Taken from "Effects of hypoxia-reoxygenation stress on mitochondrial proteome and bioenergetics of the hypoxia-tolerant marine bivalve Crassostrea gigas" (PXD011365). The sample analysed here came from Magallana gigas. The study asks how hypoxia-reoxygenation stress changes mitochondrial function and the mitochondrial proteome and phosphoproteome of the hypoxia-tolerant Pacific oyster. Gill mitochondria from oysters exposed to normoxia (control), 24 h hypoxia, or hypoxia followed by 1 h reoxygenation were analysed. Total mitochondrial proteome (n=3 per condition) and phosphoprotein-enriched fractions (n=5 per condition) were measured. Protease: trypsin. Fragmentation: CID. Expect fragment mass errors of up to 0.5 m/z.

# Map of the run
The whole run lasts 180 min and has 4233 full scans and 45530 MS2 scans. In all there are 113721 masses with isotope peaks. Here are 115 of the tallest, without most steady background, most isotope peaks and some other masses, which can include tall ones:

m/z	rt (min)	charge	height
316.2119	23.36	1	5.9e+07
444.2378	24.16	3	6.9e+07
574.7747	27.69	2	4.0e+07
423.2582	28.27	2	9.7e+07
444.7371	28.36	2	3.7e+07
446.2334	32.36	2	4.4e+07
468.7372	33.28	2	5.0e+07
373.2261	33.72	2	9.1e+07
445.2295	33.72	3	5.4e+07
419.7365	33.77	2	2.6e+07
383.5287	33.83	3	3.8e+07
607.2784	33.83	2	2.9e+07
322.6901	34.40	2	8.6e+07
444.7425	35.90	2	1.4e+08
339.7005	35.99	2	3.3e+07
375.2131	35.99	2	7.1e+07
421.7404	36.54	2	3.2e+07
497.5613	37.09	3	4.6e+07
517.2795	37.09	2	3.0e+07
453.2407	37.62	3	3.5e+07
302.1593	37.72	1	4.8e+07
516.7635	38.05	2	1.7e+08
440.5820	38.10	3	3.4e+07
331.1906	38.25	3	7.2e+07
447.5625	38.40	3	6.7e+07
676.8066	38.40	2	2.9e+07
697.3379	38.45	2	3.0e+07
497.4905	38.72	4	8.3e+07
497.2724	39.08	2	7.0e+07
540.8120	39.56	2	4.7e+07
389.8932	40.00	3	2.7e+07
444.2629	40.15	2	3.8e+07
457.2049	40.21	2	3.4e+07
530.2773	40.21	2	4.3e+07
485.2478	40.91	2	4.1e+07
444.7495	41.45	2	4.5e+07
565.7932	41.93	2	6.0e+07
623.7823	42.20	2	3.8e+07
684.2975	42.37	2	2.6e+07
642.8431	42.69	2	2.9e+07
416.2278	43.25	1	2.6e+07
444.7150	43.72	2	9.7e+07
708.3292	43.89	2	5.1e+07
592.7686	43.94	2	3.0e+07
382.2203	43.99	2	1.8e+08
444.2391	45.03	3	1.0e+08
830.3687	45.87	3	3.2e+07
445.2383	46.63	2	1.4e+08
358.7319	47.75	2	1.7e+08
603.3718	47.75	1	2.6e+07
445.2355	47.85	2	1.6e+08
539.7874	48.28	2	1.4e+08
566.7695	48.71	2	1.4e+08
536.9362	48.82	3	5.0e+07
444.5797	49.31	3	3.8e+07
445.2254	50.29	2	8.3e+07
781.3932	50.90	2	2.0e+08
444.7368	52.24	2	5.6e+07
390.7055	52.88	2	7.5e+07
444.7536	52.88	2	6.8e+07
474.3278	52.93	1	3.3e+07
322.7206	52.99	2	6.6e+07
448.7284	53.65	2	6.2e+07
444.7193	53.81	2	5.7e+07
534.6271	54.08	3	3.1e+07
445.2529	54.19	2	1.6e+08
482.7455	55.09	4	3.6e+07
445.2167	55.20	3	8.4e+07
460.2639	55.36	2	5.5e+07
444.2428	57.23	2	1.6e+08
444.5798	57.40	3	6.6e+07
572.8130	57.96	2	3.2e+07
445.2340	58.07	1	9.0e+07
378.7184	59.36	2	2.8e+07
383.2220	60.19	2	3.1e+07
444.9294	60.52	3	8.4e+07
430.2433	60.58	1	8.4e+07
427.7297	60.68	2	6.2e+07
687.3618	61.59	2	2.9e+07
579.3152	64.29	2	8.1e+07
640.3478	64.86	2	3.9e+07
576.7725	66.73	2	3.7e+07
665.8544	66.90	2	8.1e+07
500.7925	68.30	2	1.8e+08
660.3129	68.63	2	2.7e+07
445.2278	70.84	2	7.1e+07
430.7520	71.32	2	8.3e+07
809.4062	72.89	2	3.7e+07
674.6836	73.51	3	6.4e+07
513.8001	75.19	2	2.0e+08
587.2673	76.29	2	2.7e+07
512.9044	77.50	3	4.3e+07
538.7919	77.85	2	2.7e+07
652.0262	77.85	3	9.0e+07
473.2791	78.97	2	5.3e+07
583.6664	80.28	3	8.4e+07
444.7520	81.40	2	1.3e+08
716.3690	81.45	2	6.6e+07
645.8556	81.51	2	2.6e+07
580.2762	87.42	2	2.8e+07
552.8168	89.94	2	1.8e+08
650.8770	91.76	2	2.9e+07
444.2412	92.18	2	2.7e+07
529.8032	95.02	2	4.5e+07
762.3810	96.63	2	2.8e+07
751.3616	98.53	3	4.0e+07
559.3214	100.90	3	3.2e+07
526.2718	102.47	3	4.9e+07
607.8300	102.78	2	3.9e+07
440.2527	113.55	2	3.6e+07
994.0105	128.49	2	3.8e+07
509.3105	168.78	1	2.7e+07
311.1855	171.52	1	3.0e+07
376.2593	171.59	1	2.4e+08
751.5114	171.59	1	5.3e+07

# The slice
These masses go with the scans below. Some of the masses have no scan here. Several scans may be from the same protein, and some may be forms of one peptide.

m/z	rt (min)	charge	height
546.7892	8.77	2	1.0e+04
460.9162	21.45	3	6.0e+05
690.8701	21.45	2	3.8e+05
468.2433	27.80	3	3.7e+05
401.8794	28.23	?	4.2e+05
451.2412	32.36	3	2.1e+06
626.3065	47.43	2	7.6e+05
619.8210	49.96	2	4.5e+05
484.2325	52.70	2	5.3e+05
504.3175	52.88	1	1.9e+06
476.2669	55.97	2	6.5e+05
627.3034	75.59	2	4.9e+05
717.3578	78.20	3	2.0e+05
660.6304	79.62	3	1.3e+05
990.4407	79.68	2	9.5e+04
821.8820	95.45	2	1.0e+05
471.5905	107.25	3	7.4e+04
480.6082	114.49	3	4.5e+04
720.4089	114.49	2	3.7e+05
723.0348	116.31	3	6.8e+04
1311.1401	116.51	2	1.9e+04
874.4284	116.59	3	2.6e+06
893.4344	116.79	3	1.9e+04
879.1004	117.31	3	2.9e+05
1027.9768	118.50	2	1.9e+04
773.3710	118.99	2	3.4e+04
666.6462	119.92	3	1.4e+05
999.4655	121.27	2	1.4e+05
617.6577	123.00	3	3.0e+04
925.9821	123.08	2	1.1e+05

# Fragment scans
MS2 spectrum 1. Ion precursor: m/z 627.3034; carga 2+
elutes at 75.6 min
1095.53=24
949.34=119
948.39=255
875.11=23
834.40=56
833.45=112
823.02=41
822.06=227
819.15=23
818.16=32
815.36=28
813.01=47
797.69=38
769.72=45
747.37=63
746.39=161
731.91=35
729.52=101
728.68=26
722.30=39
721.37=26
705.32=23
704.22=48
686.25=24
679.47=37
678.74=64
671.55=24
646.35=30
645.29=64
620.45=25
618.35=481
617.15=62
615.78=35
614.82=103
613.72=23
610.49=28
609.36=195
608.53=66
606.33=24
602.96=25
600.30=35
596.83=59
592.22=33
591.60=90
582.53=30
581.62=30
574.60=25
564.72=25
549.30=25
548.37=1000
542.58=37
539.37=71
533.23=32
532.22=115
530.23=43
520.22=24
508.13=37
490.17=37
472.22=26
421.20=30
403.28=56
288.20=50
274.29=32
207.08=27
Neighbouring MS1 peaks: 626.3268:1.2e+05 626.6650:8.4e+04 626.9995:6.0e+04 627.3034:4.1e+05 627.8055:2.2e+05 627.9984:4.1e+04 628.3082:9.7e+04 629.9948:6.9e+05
Suggested sequence: ASFN(deam)STLEEVR (confident, 99%)
Protein: Cytochrome c oxidase subunit 4 (A0A8W8JWL7, Magallana gigas)
Explained peaks: 274.29: y2 | 288.20: b3-H2O | 421.20: b4 | 490.17: b5-H2O | 508.13: b5 | 532.22: y4 | 533.23: y4 isotope | 548.37: y9++ | 591.60: y10++ | 592.22: b6-NH3 | 609.36: b6 | 610.49: b6 isotope | 618.35: p-H2O++ | 645.29: y5 | 646.35: y5 isotope | 722.30: b7 | 729.52: y6-NH3 | 746.39: y6 | 747.37: y6 isotope | 815.36: y7-H2O | 833.45: y7 | 948.39: y8 | 949.34: y8 isotope | 1095.53: y9

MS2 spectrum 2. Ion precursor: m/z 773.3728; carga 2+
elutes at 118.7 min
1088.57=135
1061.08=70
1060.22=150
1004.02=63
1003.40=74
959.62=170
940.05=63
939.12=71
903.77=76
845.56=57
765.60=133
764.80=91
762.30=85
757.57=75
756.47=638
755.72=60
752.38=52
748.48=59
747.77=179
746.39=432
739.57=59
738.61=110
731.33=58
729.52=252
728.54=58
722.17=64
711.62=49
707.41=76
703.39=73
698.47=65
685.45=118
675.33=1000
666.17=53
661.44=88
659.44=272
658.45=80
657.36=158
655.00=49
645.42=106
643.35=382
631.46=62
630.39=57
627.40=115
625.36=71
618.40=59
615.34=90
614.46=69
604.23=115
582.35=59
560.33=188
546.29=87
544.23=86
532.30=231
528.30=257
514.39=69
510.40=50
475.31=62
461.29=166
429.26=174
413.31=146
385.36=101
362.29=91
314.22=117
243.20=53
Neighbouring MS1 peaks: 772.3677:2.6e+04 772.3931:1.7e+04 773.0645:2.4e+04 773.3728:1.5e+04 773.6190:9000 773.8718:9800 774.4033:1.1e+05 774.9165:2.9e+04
Suggested sequence: no reliable match

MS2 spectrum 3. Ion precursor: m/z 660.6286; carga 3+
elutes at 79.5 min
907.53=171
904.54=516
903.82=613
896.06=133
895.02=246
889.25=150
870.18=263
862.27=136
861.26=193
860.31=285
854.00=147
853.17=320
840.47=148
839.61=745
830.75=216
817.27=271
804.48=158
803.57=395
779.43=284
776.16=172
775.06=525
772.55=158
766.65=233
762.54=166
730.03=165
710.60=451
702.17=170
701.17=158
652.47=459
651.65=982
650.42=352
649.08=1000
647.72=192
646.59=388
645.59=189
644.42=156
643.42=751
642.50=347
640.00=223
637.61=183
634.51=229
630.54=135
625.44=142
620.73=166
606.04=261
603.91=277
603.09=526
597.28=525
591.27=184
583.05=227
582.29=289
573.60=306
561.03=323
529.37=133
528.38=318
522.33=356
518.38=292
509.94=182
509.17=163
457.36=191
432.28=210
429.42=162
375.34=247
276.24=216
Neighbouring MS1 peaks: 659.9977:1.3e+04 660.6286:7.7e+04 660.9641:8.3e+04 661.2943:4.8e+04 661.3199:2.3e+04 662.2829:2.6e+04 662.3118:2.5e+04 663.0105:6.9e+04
Suggested sequence: (ac)-MEEEQQQQQEQFVTR (confident, 99%)
Protein: Adipophilin (CGI_10003372, K1PJC1, Magallana gigas)
Explained peaks: 276.24: y2 | 375.34: y3 | 432.28: b3 | 518.38: y8++ | 522.33: y4 | 528.38: b8-H2O++ | 561.03: b4 | 582.29: y9++ | 646.59: y10++ | 650.42: y5 | 710.60: y11++ | 730.03: b11++ | 775.06: y12++ | 779.43: y6 | 803.57: b12++ | 817.27: b6 | 839.61: y13++ | 853.17: b13++ | 903.82: y14++ or b14++ | 907.53: y7

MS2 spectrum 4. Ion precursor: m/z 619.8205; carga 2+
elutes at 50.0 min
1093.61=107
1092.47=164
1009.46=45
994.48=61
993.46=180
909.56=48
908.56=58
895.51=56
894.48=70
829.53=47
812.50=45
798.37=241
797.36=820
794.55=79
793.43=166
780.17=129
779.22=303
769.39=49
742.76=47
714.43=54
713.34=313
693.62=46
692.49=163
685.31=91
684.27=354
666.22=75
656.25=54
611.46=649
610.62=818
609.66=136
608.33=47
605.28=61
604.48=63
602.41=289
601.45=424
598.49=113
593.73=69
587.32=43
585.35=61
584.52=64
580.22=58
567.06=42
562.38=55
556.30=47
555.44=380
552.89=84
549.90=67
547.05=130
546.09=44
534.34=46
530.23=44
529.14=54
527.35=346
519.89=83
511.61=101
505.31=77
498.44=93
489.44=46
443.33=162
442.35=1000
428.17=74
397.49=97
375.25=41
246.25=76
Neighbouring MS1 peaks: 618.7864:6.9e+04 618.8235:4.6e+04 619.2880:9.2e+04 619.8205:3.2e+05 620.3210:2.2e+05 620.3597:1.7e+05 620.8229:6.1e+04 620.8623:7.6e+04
Suggested sequence: (ac)-SNSDTHIPVVK (confident, 99%)
Protein: non-specific serine/threonine protein kinase (A0A8W8I6P8, Magallana gigas)
Explained peaks: 246.25: y2 | 397.49: y7++ | 428.17: b4-H2O | 442.35: y4 | 443.33: y4 isotope | 498.44: y9++ | 529.14: b5-H2O | 555.44: y5 | 556.30: y5 isotope | 610.62: p-H2O++ | 656.25: a6 | 666.22: b6-H2O | 684.27: b6 | 685.31: b6 isotope | 692.49: y6 | 693.62: y6 isotope | 769.39: a7 | 793.43: y7 | 794.55: y7 isotope | 797.36: b7 | 798.37: b7 isotope | 894.48: b8 | 908.56: y8 | 993.46: b9 | 994.48: b9 isotope | 1092.47: b10 | 1093.61: b10 isotope

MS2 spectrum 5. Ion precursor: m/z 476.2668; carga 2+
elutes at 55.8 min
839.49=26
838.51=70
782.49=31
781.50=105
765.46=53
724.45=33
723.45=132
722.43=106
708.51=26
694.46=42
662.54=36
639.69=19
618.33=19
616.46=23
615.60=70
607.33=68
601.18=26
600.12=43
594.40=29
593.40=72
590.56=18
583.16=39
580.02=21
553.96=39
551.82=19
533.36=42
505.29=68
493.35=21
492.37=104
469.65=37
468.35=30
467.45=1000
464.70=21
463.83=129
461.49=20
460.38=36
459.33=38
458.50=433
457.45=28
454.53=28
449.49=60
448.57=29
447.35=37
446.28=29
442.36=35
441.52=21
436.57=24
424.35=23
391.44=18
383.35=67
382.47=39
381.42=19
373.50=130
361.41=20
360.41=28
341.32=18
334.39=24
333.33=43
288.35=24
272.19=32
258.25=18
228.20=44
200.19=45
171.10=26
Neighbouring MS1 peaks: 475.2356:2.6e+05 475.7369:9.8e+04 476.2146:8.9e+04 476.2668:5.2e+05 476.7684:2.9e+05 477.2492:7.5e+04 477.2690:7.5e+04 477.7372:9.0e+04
Suggested sequence: IGSTTGFLR (confident, 98%)
Protein: Phosphonoacetaldehyde hydrolase (A0A8W8LAN9, Magallana gigas)
Explained peaks: 171.10: b2 | 258.25: b3 | 288.35: y2 | 442.36: b5-H2O | 467.45: p-H2O++ | 492.37: y4 | 493.35: y4 isotope | 593.40: y5 | 594.40: y5 isotope | 694.46: y6 | 781.50: y7 | 782.49: y7 isotope | 838.51: y8 | 839.49: y8 isotope

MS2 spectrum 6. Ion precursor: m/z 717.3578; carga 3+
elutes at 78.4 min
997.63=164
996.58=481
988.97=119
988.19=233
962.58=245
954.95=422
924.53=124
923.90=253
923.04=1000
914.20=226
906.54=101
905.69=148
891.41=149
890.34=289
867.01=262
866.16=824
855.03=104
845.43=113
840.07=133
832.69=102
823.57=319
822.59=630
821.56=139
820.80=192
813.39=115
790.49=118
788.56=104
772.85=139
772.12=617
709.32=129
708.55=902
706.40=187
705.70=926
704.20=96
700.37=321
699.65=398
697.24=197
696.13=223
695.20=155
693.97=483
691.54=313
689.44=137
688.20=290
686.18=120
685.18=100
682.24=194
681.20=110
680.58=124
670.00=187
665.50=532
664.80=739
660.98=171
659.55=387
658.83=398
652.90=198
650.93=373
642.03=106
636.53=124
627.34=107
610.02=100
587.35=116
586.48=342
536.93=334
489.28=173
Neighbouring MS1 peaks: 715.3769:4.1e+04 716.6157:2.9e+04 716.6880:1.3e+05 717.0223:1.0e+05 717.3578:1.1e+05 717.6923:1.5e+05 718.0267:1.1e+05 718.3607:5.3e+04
Suggested sequence: ASFNSTLEEVRAPSGDWKR (confident, 99%)
Protein: Cytochrome c oxidase subunit 4 (A0A8W8JWL7, Magallana gigas)
Explained peaks: 489.28: y3 | 536.93: y9++ | 586.48: y10++ | 650.93: y11++ | 659.55: b18+++ | 664.80: y17+++ | 693.97: y18+++ | 772.12: y13++ | 822.59: y14++ | 845.43: y7 | 866.16: y15++ | 923.04: y16++ | 924.53: b17++ | 996.58: y17++

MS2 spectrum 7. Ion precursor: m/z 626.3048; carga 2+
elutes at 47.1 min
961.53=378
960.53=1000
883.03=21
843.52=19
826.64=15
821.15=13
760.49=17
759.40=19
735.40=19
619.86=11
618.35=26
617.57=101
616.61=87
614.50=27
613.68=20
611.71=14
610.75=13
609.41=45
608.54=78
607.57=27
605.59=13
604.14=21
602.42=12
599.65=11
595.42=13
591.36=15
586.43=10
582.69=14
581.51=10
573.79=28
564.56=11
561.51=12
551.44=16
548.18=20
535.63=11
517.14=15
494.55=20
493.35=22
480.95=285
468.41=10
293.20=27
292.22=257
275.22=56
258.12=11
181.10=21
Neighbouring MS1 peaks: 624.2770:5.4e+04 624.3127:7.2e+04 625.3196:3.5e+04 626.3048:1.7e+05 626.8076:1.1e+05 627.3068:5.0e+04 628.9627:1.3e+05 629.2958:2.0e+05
Suggested sequence: YQPQLETMNK (probable, 90%)
Protein: Adipophilin (CGI_10003372, K1PJC1, Magallana gigas)
Explained peaks: 275.22: b2-NH3 | 292.22: b2 | 480.95: y8++ | 493.35: y4 | 617.57: p-H2O++ | 960.53: y8 | 961.53: y8 isotope

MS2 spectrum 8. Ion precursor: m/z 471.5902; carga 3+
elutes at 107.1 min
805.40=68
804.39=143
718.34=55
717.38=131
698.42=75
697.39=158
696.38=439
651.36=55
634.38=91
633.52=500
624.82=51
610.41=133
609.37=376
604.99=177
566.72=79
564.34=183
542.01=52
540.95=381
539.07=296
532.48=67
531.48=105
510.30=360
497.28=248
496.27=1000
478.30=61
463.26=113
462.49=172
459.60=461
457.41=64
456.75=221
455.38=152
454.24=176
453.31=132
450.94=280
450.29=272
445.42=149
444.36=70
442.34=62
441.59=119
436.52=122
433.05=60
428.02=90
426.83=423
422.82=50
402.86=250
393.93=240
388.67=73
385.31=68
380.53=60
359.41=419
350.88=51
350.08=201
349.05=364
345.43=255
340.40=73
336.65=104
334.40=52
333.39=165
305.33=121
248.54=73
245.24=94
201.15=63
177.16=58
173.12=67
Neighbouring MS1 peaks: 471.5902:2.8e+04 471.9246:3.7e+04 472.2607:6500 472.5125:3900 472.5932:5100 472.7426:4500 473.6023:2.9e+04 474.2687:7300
Suggested sequence: (cam)-FKPTWSIFTTK (likely, 75%)
Protein: Cytochrome c oxidase subunit 4 (A0A8W8JWL7, Magallana gigas), if the peptide is right
Explained peaks: 177.16: a1 | 305.33: y5++ | 349.05: y6++ or y3 | 359.41: b5++ | 393.93: b6-H2O++ | 402.86: b6++ | 441.59: y7++ | 450.29: b7-H2O++ | 459.60: b7++ | 478.30: y4-H2O | 496.27: y4 | 497.28: y4 isotope | 540.95: y9++ | 604.99: y10++ | 609.37: y5 | 610.41: y5 isotope | 624.82: b10-H2O++ | 633.52: b10++ | 696.38: y6 | 697.39: y6 isotope | 717.38: b5 | 718.34: b5 isotope | 804.39: b6 | 805.40: b6 isotope

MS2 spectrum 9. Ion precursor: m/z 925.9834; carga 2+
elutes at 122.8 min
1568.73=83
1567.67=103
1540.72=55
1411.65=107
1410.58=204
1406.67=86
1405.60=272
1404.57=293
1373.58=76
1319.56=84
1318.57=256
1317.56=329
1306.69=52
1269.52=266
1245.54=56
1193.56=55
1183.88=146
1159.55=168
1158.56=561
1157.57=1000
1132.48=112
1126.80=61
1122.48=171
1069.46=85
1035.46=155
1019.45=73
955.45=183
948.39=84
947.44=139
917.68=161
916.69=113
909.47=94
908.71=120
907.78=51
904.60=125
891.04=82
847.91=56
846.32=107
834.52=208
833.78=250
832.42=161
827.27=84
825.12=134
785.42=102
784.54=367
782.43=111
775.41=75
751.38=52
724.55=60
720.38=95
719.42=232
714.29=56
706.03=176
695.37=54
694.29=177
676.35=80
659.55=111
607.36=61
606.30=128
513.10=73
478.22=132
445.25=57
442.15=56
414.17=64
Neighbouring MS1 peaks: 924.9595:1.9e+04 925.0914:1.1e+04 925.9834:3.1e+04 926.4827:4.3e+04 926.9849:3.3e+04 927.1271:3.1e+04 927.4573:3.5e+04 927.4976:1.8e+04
Suggested sequence: IAVYSC(cam)PLDILQTETK (confident, 99%)
Protein: T-complex protein 1 subunit theta (CGI_10002375, K1R0S3, Magallana gigas)
Explained peaks: 478.22: y4 | 606.30: y5 | 607.36: y5 isotope | 659.55: y11++ | 676.35: b6-H2O | 694.29: b6 | 695.37: b6 isotope | 719.42: y6 | 720.38: y6 isotope | 775.41: y13-H2O++ | 784.54: y13++ | 832.42: y7 | 833.78: y14++ | 947.44: y8 | 948.39: y8 isotope | 1019.45: b9 | 1132.48: b10 | 1157.57: y10 | 1158.56: y10 isotope | 1245.54: b11 | 1317.56: y11 | 1318.57: y11 isotope | 1373.58: b12 | 1404.57: y12 | 1405.60: y12 isotope | 1567.67: y13 | 1568.73: y13 isotope

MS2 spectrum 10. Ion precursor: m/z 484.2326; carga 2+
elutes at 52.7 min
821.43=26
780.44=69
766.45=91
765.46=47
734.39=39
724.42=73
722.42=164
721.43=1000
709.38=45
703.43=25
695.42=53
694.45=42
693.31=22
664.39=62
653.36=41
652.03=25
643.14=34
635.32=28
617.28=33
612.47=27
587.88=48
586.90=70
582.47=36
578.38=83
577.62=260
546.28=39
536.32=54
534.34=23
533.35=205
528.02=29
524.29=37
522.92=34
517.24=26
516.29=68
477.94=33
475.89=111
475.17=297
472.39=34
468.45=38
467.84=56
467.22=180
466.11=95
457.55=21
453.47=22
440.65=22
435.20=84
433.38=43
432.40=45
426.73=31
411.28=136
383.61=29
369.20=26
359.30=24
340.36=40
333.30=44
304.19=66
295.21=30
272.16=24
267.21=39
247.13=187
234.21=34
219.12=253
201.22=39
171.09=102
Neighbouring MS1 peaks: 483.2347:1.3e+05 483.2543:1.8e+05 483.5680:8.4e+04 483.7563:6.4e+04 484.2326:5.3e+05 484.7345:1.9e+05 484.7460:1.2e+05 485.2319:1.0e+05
Suggested sequence: DMGMTVVSK (confident, 99%)
Protein: Adipophilin (CGI_10003372, K1PJC1, Magallana gigas)
Explained peaks: 219.12: a2 | 234.21: y2 | 247.13: b2 | 304.19: b3 | 333.30: y3 | 432.40: y4 | 435.20: b4 | 475.17: p-H2O++ | 533.35: y5 | 534.34: y5 isotope | 536.32: b5 | 617.28: b6-H2O | 635.32: b6 | 664.39: y6 | 703.43: y7-H2O | 721.43: y7 | 722.42: y7 isotope | 734.39: b7 | 821.43: b8

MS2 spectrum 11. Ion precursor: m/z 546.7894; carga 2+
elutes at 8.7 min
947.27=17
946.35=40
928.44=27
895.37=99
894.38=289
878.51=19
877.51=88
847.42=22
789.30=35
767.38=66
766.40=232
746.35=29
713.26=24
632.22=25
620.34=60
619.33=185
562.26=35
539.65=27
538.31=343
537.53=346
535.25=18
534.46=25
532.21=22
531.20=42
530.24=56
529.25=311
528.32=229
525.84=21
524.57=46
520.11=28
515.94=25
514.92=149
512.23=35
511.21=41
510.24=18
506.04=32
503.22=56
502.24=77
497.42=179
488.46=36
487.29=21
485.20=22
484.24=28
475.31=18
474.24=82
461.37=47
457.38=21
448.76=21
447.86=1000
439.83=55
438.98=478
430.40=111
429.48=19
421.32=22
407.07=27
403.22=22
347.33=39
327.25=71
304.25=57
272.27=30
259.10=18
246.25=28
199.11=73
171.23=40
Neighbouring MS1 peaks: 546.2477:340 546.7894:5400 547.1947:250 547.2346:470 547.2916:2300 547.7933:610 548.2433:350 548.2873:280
Suggested sequence: VVQM(ox)GTNTVK (confident, 99%)
Protein: Adipophilin (CGI_10003372, K1PJC1, Magallana gigas)
Explained peaks: 171.23: a2 | 199.11: b2 | 246.25: y2 | 327.25: b3 | 347.33: y3 | 438.98: y8-H2O++ | 447.86: y8++ | 461.37: y4 | 474.24: b4 | 475.31: b4 isotope | 497.42: y9++ | 537.53: p-H2O++ | 562.26: y5 | 619.33: y6 | 620.34: y6 isotope | 632.22: b6 | 746.35: b7 | 766.40: y7 | 767.38: y7 isotope | 847.42: b8 | 877.51: y8-NH3 | 878.51: y8-NH3 isotope | 894.38: y8 | 895.37: y8 isotope | 928.44: b9-H2O

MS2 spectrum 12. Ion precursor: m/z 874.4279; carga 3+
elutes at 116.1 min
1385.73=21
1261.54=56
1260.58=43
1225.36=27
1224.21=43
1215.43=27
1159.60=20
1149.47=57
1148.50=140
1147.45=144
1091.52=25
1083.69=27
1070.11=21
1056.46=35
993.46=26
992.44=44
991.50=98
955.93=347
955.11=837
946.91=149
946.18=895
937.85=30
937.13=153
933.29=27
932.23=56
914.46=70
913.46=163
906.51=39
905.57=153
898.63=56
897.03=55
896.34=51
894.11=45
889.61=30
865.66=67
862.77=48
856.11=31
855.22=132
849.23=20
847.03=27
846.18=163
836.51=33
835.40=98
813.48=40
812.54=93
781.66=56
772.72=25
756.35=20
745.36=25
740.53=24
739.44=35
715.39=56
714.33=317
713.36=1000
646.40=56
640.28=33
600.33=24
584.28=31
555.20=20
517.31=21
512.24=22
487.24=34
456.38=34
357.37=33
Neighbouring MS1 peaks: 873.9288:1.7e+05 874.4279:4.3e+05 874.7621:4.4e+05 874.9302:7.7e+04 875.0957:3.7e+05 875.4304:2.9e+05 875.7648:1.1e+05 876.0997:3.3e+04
Suggested sequence: EIVGHGEIPYYTDSFTVPC(cam)PAIR (probable, 90%)
Protein: Cytochrome c oxidase subunit 4 (A0A8W8JWL7, Magallana gigas)
Explained peaks: 456.38: y4 | 713.36: y6 | 714.33: y6 isotope | 812.54: y7 | 813.48: y7 isotope | 835.40: b8 | 836.51: b8 isotope | 846.18: b15-H2O++ | 855.22: b15++ | 894.11: y15++ | 905.57: b16++ | 913.46: y8 | 946.18: b17-H2O++ | 955.11: b17++ | 1083.69: b19++ | 1147.45: y10 | 1224.21: b22++

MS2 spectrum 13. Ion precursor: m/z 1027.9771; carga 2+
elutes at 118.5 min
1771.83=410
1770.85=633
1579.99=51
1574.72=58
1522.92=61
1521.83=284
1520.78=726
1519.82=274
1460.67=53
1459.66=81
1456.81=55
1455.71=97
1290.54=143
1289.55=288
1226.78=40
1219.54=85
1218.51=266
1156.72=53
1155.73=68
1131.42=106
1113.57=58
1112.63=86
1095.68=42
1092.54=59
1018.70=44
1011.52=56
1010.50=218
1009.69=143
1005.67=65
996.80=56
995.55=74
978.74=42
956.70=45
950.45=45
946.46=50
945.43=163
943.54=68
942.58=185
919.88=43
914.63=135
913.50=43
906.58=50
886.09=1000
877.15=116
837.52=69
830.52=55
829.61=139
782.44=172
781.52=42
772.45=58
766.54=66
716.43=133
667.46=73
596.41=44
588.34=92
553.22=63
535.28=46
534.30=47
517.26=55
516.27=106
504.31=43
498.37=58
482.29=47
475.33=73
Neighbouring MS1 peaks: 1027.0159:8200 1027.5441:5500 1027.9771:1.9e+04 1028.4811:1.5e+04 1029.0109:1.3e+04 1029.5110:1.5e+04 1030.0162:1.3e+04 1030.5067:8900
Suggested sequence: (cam)-VQPVDGIASWYDYENNK (likely, 70%)
Protein: Cytochrome c oxidase subunit 4 (A0A8W8JWL7, Magallana gigas), if the peptide is right
Explained peaks: 504.31: y4 | 596.41: b5 | 667.46: y5 | 766.54: b7 | 782.44: y6 | 877.15: y15-H2O++ | 886.09: y15++ | 906.58: b9-H2O | 945.43: y7 | 946.46: y7 isotope | 1092.54: b10-H2O | 1131.42: y8 | 1218.51: y9 | 1219.54: y9 isotope | 1289.55: y10 | 1290.54: y10 isotope | 1459.66: y12 | 1460.67: y12 isotope | 1574.72: y13 | 1770.85: y15 | 1771.83: y15 isotope

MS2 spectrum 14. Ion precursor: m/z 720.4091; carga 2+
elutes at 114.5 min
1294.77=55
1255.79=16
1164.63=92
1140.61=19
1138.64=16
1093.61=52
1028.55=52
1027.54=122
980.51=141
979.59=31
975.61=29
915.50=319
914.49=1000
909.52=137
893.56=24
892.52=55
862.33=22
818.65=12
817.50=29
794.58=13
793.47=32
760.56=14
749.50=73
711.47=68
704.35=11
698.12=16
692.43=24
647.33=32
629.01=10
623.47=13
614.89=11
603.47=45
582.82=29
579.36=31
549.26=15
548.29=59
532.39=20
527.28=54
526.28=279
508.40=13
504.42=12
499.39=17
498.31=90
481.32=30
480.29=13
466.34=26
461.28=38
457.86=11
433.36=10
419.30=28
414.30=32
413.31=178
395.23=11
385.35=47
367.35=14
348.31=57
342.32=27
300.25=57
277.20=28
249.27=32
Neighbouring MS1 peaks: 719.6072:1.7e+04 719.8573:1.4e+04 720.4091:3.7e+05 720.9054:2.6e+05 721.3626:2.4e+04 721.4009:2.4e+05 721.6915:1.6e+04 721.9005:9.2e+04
Suggested sequence: ALDILPGLVSGEQK (confident, 99%)
Protein: T-complex protein 1 subunit theta (CGI_10002375, K1R0S3, Magallana gigas)
Explained peaks: 300.25: b3 | 385.35: a4 | 395.23: b4-H2O | 413.31: b4 | 414.30: b4 isotope | 461.28: y4 | 498.31: a5 | 526.28: b5 | 527.28: b5 isotope | 548.29: y5 | 549.26: y5 isotope | 647.33: y6 | 711.47: p-H2O++ | 793.47: b8 | 794.58: b8 isotope | 817.50: y8 | 818.65: y8 isotope | 892.52: b9 | 893.56: b9 isotope | 914.49: y9 | 915.50: y9 isotope | 979.59: b10 | 1027.54: y10 | 1028.55: y10 isotope

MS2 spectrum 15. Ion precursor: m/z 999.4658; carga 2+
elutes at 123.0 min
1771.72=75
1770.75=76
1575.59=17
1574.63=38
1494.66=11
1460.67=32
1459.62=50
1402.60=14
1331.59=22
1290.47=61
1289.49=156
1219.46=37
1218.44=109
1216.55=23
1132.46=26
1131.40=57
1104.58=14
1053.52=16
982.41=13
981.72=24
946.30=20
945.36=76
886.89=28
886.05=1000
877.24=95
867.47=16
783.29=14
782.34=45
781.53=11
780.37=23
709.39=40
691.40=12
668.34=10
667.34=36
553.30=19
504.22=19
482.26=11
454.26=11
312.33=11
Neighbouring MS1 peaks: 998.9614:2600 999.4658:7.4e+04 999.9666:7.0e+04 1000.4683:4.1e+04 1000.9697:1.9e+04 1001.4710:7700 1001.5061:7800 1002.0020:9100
Suggested sequence: VQPVDGIASWYDYENNK (confident, 99%)
Protein: Cytochrome c oxidase subunit 4 (A0A8W8JWL7, Magallana gigas)
Explained peaks: 504.22: y4 | 667.34: y5 | 668.34: y5 isotope | 691.40: b7-H2O | 709.39: b7 | 780.37: b8 | 781.53: b8 isotope | 782.34: y6 | 783.29: y6 isotope | 867.47: b9 | 877.24: y15-H2O++ or y15-NH3++ | 886.05: y15++ | 945.36: y7 | 946.30: y7 isotope | 1053.52: b10 | 1131.40: y8 | 1132.46: y8 isotope | 1216.55: b11 | 1218.44: y9 | 1219.46: y9 isotope | 1289.49: y10 | 1290.47: y10 isotope | 1331.59: b12 | 1402.60: y11 | 1459.62: y12 | 1460.67: y12 isotope | 1494.66: b13 | 1574.63: y13 | 1575.59: y13 isotope | 1770.75: y15 | 1771.72: y15 isotope

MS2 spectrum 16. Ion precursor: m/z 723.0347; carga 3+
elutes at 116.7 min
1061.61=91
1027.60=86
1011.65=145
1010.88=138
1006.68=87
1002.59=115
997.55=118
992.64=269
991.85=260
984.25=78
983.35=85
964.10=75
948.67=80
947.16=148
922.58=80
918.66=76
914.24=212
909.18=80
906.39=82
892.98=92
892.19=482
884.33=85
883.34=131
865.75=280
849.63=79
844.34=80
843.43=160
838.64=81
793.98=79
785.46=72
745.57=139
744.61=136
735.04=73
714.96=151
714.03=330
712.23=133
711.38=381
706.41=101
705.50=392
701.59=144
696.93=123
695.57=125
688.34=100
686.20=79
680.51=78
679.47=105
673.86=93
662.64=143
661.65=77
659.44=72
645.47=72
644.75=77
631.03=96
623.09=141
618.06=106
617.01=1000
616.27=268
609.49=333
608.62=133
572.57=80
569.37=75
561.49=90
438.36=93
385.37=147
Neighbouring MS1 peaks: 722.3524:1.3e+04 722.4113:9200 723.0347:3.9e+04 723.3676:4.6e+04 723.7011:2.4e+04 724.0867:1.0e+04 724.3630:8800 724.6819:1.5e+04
Suggested sequence: LASLPVVSSAVTQAC(cam)NMYQK (confident, 99%)
Protein: Adipophilin (CGI_10003372, K1PJC1, Magallana gigas)
Explained peaks: 385.37: b4 | 438.36: y3 | 569.37: y4 | 572.57: y9++ | 744.61: y13++ | 793.98: y14++ | 843.43: y6 | 844.34: y6 isotope | 865.75: b17++ | 892.19: y16++ | 947.16: b18++ | 948.67: y17++ | 1027.60: y19++

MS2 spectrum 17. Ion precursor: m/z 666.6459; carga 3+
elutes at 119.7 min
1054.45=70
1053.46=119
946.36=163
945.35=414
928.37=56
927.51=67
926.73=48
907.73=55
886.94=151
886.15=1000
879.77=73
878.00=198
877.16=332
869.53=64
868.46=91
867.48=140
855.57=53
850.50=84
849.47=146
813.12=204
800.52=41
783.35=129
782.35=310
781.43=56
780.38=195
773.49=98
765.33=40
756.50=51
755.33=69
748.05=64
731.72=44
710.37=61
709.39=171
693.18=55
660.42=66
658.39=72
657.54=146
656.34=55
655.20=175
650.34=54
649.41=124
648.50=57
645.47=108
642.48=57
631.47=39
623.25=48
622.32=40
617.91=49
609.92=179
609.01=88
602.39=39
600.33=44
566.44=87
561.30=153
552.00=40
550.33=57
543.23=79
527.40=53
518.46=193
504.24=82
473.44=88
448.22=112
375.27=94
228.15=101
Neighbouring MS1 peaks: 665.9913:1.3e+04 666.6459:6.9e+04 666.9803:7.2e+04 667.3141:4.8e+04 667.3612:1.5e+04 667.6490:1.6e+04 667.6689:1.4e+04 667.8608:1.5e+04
The same neutral mass as scan 15, at another charge, but 3 min earlier. Shared peaks include scan 15's b7, b8, b9, b10, y4, y6, y7 and y15++.
Suggested sequence: VQPVDGIASWYDYENNK (confident, 99%)
Protein: Cytochrome c oxidase subunit 4 (A0A8W8JWL7, Magallana gigas)
Explained peaks: 228.15: b2 | 375.27: y3 | 473.44: y7++ | 504.24: y4 | 518.46: b10-H2O++ | 527.40: b10++ | 566.44: y8++ | 609.01: b11++ | 609.92: y9++ | 645.47: y10++ | 657.54: b12-H2O++ | 709.39: b7 | 710.37: b7 isotope | 748.05: b13++ | 765.33: y6-NH3 | 780.38: b8 | 781.43: b8 isotope | 782.35: y6 | 783.35: y6 isotope | 849.47: b9-H2O | 850.50: b9-H2O isotope | 867.48: b9 | 868.46: b9 isotope | 877.16: y15-H2O++ | 886.15: y15++ | 945.35: y7 | 946.36: y7 isotope | 1053.46: b10 | 1054.45: b10 isotope

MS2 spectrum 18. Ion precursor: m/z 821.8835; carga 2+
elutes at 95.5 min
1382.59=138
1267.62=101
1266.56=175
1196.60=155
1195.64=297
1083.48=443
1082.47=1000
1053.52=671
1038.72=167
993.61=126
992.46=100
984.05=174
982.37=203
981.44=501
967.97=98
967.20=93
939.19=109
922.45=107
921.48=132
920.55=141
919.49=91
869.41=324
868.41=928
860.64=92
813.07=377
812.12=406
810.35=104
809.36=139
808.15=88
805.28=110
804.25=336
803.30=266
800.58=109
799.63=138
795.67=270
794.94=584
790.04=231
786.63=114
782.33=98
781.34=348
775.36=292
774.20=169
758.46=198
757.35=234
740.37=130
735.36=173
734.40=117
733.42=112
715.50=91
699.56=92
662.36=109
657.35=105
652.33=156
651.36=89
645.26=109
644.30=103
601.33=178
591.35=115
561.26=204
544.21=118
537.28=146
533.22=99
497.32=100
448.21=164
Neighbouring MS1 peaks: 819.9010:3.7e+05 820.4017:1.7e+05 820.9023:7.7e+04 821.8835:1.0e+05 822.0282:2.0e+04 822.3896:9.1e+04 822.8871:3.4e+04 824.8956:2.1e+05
Suggested sequence: M(ox)NDALTLSEDYINK (confident, 99%)
Protein: Adipophilin (CGI_10003372, K1PJC1, Magallana gigas)
Explained peaks: 448.21: b4 | 533.22: a5 | 537.28: y4 | 544.21: b5-NH3 | 561.26: b5 | 644.30: b6-H2O | 645.26: b6-NH3 | 652.33: y5 | 662.36: b6 | 757.35: b7-H2O | 775.36: b7 | 781.34: y6 | 782.33: y6 isotope | 868.41: y7 | 869.41: y7 isotope | 981.44: y8 | 982.37: y8 isotope | 1082.47: y9 | 1083.48: y9 isotope | 1195.64: y10 | 1196.60: y10 isotope | 1266.56: y11 | 1267.62: y11 isotope | 1382.59: b12

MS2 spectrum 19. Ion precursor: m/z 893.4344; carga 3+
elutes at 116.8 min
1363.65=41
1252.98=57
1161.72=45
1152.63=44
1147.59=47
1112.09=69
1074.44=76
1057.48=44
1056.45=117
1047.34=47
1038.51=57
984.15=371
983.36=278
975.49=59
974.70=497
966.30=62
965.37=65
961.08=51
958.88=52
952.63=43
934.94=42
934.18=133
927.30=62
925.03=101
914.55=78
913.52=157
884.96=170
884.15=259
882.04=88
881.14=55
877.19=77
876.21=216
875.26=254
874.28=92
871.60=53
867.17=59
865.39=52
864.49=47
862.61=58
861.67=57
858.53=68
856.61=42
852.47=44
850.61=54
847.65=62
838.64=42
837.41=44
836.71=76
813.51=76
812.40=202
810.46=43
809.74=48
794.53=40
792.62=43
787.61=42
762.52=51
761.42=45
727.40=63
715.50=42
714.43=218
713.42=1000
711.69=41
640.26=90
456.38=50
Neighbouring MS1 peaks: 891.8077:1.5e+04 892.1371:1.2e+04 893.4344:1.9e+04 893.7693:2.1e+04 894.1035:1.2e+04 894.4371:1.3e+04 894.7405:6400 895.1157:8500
Suggested sequence: (cam)-EIVGHGEIPYYTDSFTVPC(cam)PAIR (unlikely, 35%)
Protein: Cytochrome c oxidase subunit 4 (A0A8W8JWL7, Magallana gigas), if the peptide is right
Explained peaks: 713.42: y6 | 714.43: y6 isotope | 761.42: b7-H2O | 812.40: y7 | 813.51: y7 isotope | 874.28: b15-H2O++ or b8-H2O | 913.52: y8 | 914.55: y8 isotope | 925.03: b16-H2O++ | 934.18: b16++ | 974.70: b17-H2O++ | 983.36: b17++ | 1147.59: y10 | 1152.63: b10 | 1363.65: y12

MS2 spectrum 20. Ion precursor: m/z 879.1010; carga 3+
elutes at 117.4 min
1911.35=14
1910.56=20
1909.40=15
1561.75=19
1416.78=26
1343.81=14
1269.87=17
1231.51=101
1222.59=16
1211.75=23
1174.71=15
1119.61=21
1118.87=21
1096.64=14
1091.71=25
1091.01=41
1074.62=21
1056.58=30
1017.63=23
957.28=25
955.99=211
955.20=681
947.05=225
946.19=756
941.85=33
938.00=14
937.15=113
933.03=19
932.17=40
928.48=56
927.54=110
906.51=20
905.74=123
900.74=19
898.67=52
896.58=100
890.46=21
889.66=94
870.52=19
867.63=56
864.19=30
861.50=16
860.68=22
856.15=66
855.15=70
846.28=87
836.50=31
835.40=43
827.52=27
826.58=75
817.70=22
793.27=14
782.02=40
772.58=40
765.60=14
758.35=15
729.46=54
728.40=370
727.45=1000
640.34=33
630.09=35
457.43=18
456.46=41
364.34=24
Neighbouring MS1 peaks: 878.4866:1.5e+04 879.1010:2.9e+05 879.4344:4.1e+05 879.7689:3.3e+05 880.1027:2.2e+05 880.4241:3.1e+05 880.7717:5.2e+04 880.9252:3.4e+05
Relative to scan 12, the neutral mass is about 14.02 Da heavier. Recurring here: scan 12's b8, b15++, b16++, b17++ and y4. Moved by the same mass, divided by the ion's charge: scan 12's b22++ to 1231.51, y6 to 727.45, y7 to 826.58, y8 to 927.54.
Suggested sequence: EIVGHGEIPYYTDSFTVPC(pam)PAIR (likely, 75%)
Protein: Cytochrome c oxidase subunit 4 (A0A8W8JWL7, Magallana gigas), if the peptide is right
Explained peaks: 364.34: y6++ | 456.46: y4 | 727.45: y6 | 728.40: y6 isotope | 772.58: b14-H2O++ | 826.58: y7 | 827.52: y7 isotope | 835.40: b8 | 846.28: b15-H2O++ | 855.15: b15++ | 896.58: b16-H2O++ | 905.74: b16++ | 927.54: y8 | 928.48: y8 isotope | 946.19: b17-H2O++ | 955.20: b17++ | 1056.58: y9-H2O | 1074.62: y9 | 1231.51: b22++ | 1561.75: b14

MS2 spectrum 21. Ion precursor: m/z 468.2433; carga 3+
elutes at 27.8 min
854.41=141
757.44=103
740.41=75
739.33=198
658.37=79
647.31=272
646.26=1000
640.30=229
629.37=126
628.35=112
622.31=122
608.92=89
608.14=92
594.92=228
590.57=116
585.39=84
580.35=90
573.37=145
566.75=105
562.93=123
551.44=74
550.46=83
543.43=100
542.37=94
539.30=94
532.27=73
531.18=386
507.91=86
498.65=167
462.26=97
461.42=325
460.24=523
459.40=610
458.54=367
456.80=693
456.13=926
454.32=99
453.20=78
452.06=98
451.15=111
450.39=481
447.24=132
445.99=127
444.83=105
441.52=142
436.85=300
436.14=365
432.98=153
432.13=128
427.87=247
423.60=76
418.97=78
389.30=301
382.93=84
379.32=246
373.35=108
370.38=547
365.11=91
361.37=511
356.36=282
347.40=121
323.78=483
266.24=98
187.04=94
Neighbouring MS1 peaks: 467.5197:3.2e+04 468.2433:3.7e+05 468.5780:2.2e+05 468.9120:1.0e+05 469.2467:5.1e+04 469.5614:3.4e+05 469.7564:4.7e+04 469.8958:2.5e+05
Suggested sequence: EKLGETVDAAQNK (confident, 99%)
Protein: Adipophilin (CGI_10003372, K1PJC1, Magallana gigas)
Explained peaks: 266.24: y5++ | 323.78: y6++ | 370.38: b7-H2O++ | 373.35: y7++ | 379.32: b7++ | 389.30: y3 | 423.60: y8++ | 436.85: b8++ | 507.91: b10++ or y10-H2O++ | 531.18: y5 | 532.27: y5 isotope | 539.30: b5-H2O | 573.37: y11++ | 646.26: y6 | 647.31: y6 isotope | 658.37: b6 | 757.44: b7

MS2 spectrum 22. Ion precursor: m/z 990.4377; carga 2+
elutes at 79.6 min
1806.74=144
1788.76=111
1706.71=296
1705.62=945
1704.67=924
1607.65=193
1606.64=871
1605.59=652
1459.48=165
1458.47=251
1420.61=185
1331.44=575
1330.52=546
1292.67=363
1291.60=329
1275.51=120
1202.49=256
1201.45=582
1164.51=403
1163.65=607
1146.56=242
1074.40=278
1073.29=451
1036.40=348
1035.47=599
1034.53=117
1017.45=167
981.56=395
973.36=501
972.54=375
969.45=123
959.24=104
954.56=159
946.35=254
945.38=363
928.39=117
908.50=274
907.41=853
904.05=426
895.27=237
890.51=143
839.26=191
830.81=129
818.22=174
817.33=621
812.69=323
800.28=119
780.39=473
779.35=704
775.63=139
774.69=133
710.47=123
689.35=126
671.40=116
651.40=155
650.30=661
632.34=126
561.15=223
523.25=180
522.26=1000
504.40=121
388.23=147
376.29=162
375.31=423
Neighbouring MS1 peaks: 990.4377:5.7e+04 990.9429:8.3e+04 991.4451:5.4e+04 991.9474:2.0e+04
The same neutral mass as scan 3, at another charge and at about the same time. Shared peaks include that scan's b6, y3, y4, y5, y6, y7, y11++ and y13++.
Suggested sequence: (ac)-MEEEQQQQQEQFVTR (confident, 99%)
Protein: Adipophilin (CGI_10003372, K1PJC1, Magallana gigas)
Explained peaks: 375.31: y3 | 522.26: y4 | 523.25: y4 isotope | 561.15: b4 | 632.34: y5-H2O | 650.30: y5 | 651.40: y5 isotope | 689.35: b5 | 710.47: y11++ | 779.35: y6 | 800.28: b6-NH3 | 817.33: b6 | 818.22: b6 isotope | 839.26: y13++ | 904.05: y14++ | 907.41: y7 | 908.50: y7 isotope | 928.39: b7-NH3 | 945.38: b7 | 946.35: b7 isotope | 981.56: p-H2O++ | 1017.45: y8-H2O | 1035.47: y8 | 1036.40: y8 isotope | 1073.29: b8 | 1074.40: b8 isotope | 1146.56: y9-NH3 | 1163.65: y9 | 1164.51: y9 isotope | 1201.45: b9 | 1202.49: b9 isotope | 1291.60: y10 | 1330.52: b10 | 1458.47: b11 | 1459.48: b11 isotope | 1605.59: b12 | 1704.67: b13 | 1705.62: b13 isotope | 1788.76: y14-H2O or b14-NH3 | 1806.74: y14

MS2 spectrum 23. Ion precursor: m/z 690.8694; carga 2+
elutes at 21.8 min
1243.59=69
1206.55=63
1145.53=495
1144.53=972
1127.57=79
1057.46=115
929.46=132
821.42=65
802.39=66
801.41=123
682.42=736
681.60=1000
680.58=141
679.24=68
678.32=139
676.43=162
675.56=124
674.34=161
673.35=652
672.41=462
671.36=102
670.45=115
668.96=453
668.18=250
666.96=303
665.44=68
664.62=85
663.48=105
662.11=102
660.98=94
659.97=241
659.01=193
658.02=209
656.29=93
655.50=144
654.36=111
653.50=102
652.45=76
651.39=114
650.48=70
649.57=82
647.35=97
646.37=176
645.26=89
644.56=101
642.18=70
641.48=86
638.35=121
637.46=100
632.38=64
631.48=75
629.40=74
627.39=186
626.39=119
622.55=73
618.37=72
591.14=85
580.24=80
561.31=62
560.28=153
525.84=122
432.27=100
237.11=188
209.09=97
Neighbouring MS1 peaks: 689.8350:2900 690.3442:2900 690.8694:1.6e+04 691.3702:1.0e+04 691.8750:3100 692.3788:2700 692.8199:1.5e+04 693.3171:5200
Suggested sequence: HVSQQLQQSVAR (confident, 99%)
Protein: Adipophilin (CGI_10003372, K1PJC1, Magallana gigas)
Explained peaks: 209.09: a2 | 237.11: b2 | 432.27: y4 | 560.28: y5 | 561.31: y5 isotope | 580.24: b5 | 622.55: y11++ | 681.60: p-H2O++ | 801.41: y7 | 802.39: y7 isotope | 821.42: b7 | 929.46: y8 | 1057.46: y9 | 1127.57: y10-NH3 | 1144.53: y10 | 1145.53: y10 isotope | 1206.55: b11 | 1243.59: y11

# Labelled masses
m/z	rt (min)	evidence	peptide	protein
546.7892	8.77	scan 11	VVQM(ox)GTNTVK	Adipophilin (K1PJC1)
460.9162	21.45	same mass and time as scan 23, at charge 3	HVSQQLQQSVAR	Adipophilin (K1PJC1)
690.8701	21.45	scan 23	HVSQQLQQSVAR	Adipophilin (K1PJC1)
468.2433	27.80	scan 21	EKLGETVDAAQNK	Adipophilin (K1PJC1)
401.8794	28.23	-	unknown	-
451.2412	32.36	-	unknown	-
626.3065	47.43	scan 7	YQPQLETMNK	Adipophilin (K1PJC1)
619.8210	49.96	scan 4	(ac)-SNSDTHIPVVK	non-specific serine/threonine protein kinase (A0A8W8I6P8)
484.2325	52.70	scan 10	DMGMTVVSK	Adipophilin (K1PJC1)
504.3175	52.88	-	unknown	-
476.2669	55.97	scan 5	IGSTTGFLR	Phosphonoacetaldehyde hydrolase (A0A8W8LAN9)
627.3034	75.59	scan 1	ASFN(deam)STLEEVR	Cytochrome c oxidase subunit 4 (A0A8W8JWL7)
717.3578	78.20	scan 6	ASFNSTLEEVRAPSGDWKR	Cytochrome c oxidase subunit 4 (A0A8W8JWL7)
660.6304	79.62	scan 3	(ac)-MEEEQQQQQEQFVTR	Adipophilin (K1PJC1)
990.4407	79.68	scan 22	(ac)-MEEEQQQQQEQFVTR	Adipophilin (K1PJC1)
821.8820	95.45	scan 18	M(ox)NDALTLSEDYINK	Adipophilin (K1PJC1)
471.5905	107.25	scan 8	(cam)-FKPTWSIFTTK (uncertain)	Cytochrome c oxidase subunit 4 (A0A8W8JWL7), if the peptide is right
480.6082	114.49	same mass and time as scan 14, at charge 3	ALDILPGLVSGEQK	T-complex protein 1 subunit theta (K1R0S3)
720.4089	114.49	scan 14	ALDILPGLVSGEQK	T-complex protein 1 subunit theta (K1R0S3)
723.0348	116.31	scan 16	LASLPVVSSAVTQAC(cam)NMYQK	Adipophilin (K1PJC1)
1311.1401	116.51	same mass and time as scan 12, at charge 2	EIVGHGEIPYYTDSFTVPC(cam)PAIR	Cytochrome c oxidase subunit 4 (A0A8W8JWL7)
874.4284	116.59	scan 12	EIVGHGEIPYYTDSFTVPC(cam)PAIR	Cytochrome c oxidase subunit 4 (A0A8W8JWL7)
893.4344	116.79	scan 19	(cam)-EIVGHGEIPYYTDSFTVPC(cam)PAIR (only a guess)	Cytochrome c oxidase subunit 4 (A0A8W8JWL7), if the peptide is right
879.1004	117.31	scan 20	EIVGHGEIPYYTDSFTVPC(pam)PAIR (uncertain)	Cytochrome c oxidase subunit 4 (A0A8W8JWL7), if the peptide is right
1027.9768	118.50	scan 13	(cam)-VQPVDGIASWYDYENNK (uncertain)	Cytochrome c oxidase subunit 4 (A0A8W8JWL7), if the peptide is right
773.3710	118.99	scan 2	unknown	-
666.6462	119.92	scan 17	VQPVDGIASWYDYENNK	Cytochrome c oxidase subunit 4 (A0A8W8JWL7)
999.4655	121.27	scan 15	VQPVDGIASWYDYENNK	Cytochrome c oxidase subunit 4 (A0A8W8JWL7)
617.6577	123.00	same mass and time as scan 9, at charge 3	IAVYSC(cam)PLDILQTETK	T-complex protein 1 subunit theta (K1R0S3)
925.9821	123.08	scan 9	IAVYSC(cam)PLDILQTETK	T-complex protein 1 subunit theta (K1R0S3)

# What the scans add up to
- Scans 1, 6, 12, 15 and 17: 4 peptides of Cytochrome c oxidase subunit 4 (A0A8W8JWL7, Magallana gigas). These scans cover residues 66-88, 121-139 and 187-203 of its 227 residues. Scans 8, 13, 19 and 20 may belong here too.
- Scans 3, 7, 10, 11, 16, 18, 21, 22 and 23: 8 peptides of Adipophilin (CGI_10003372, K1PJC1, Magallana gigas). These scans cover residues 27-61, 94-103, 166-175, 179-187, 201-214, 298-310 and 339-350 of its 473 residues.
- Scans 9 and 14: 2 peptides of T-complex protein 1 subunit theta (CGI_10002375, K1R0S3, Magallana gigas). These scans cover residues 137-150 and 459-474 of its 764 residues.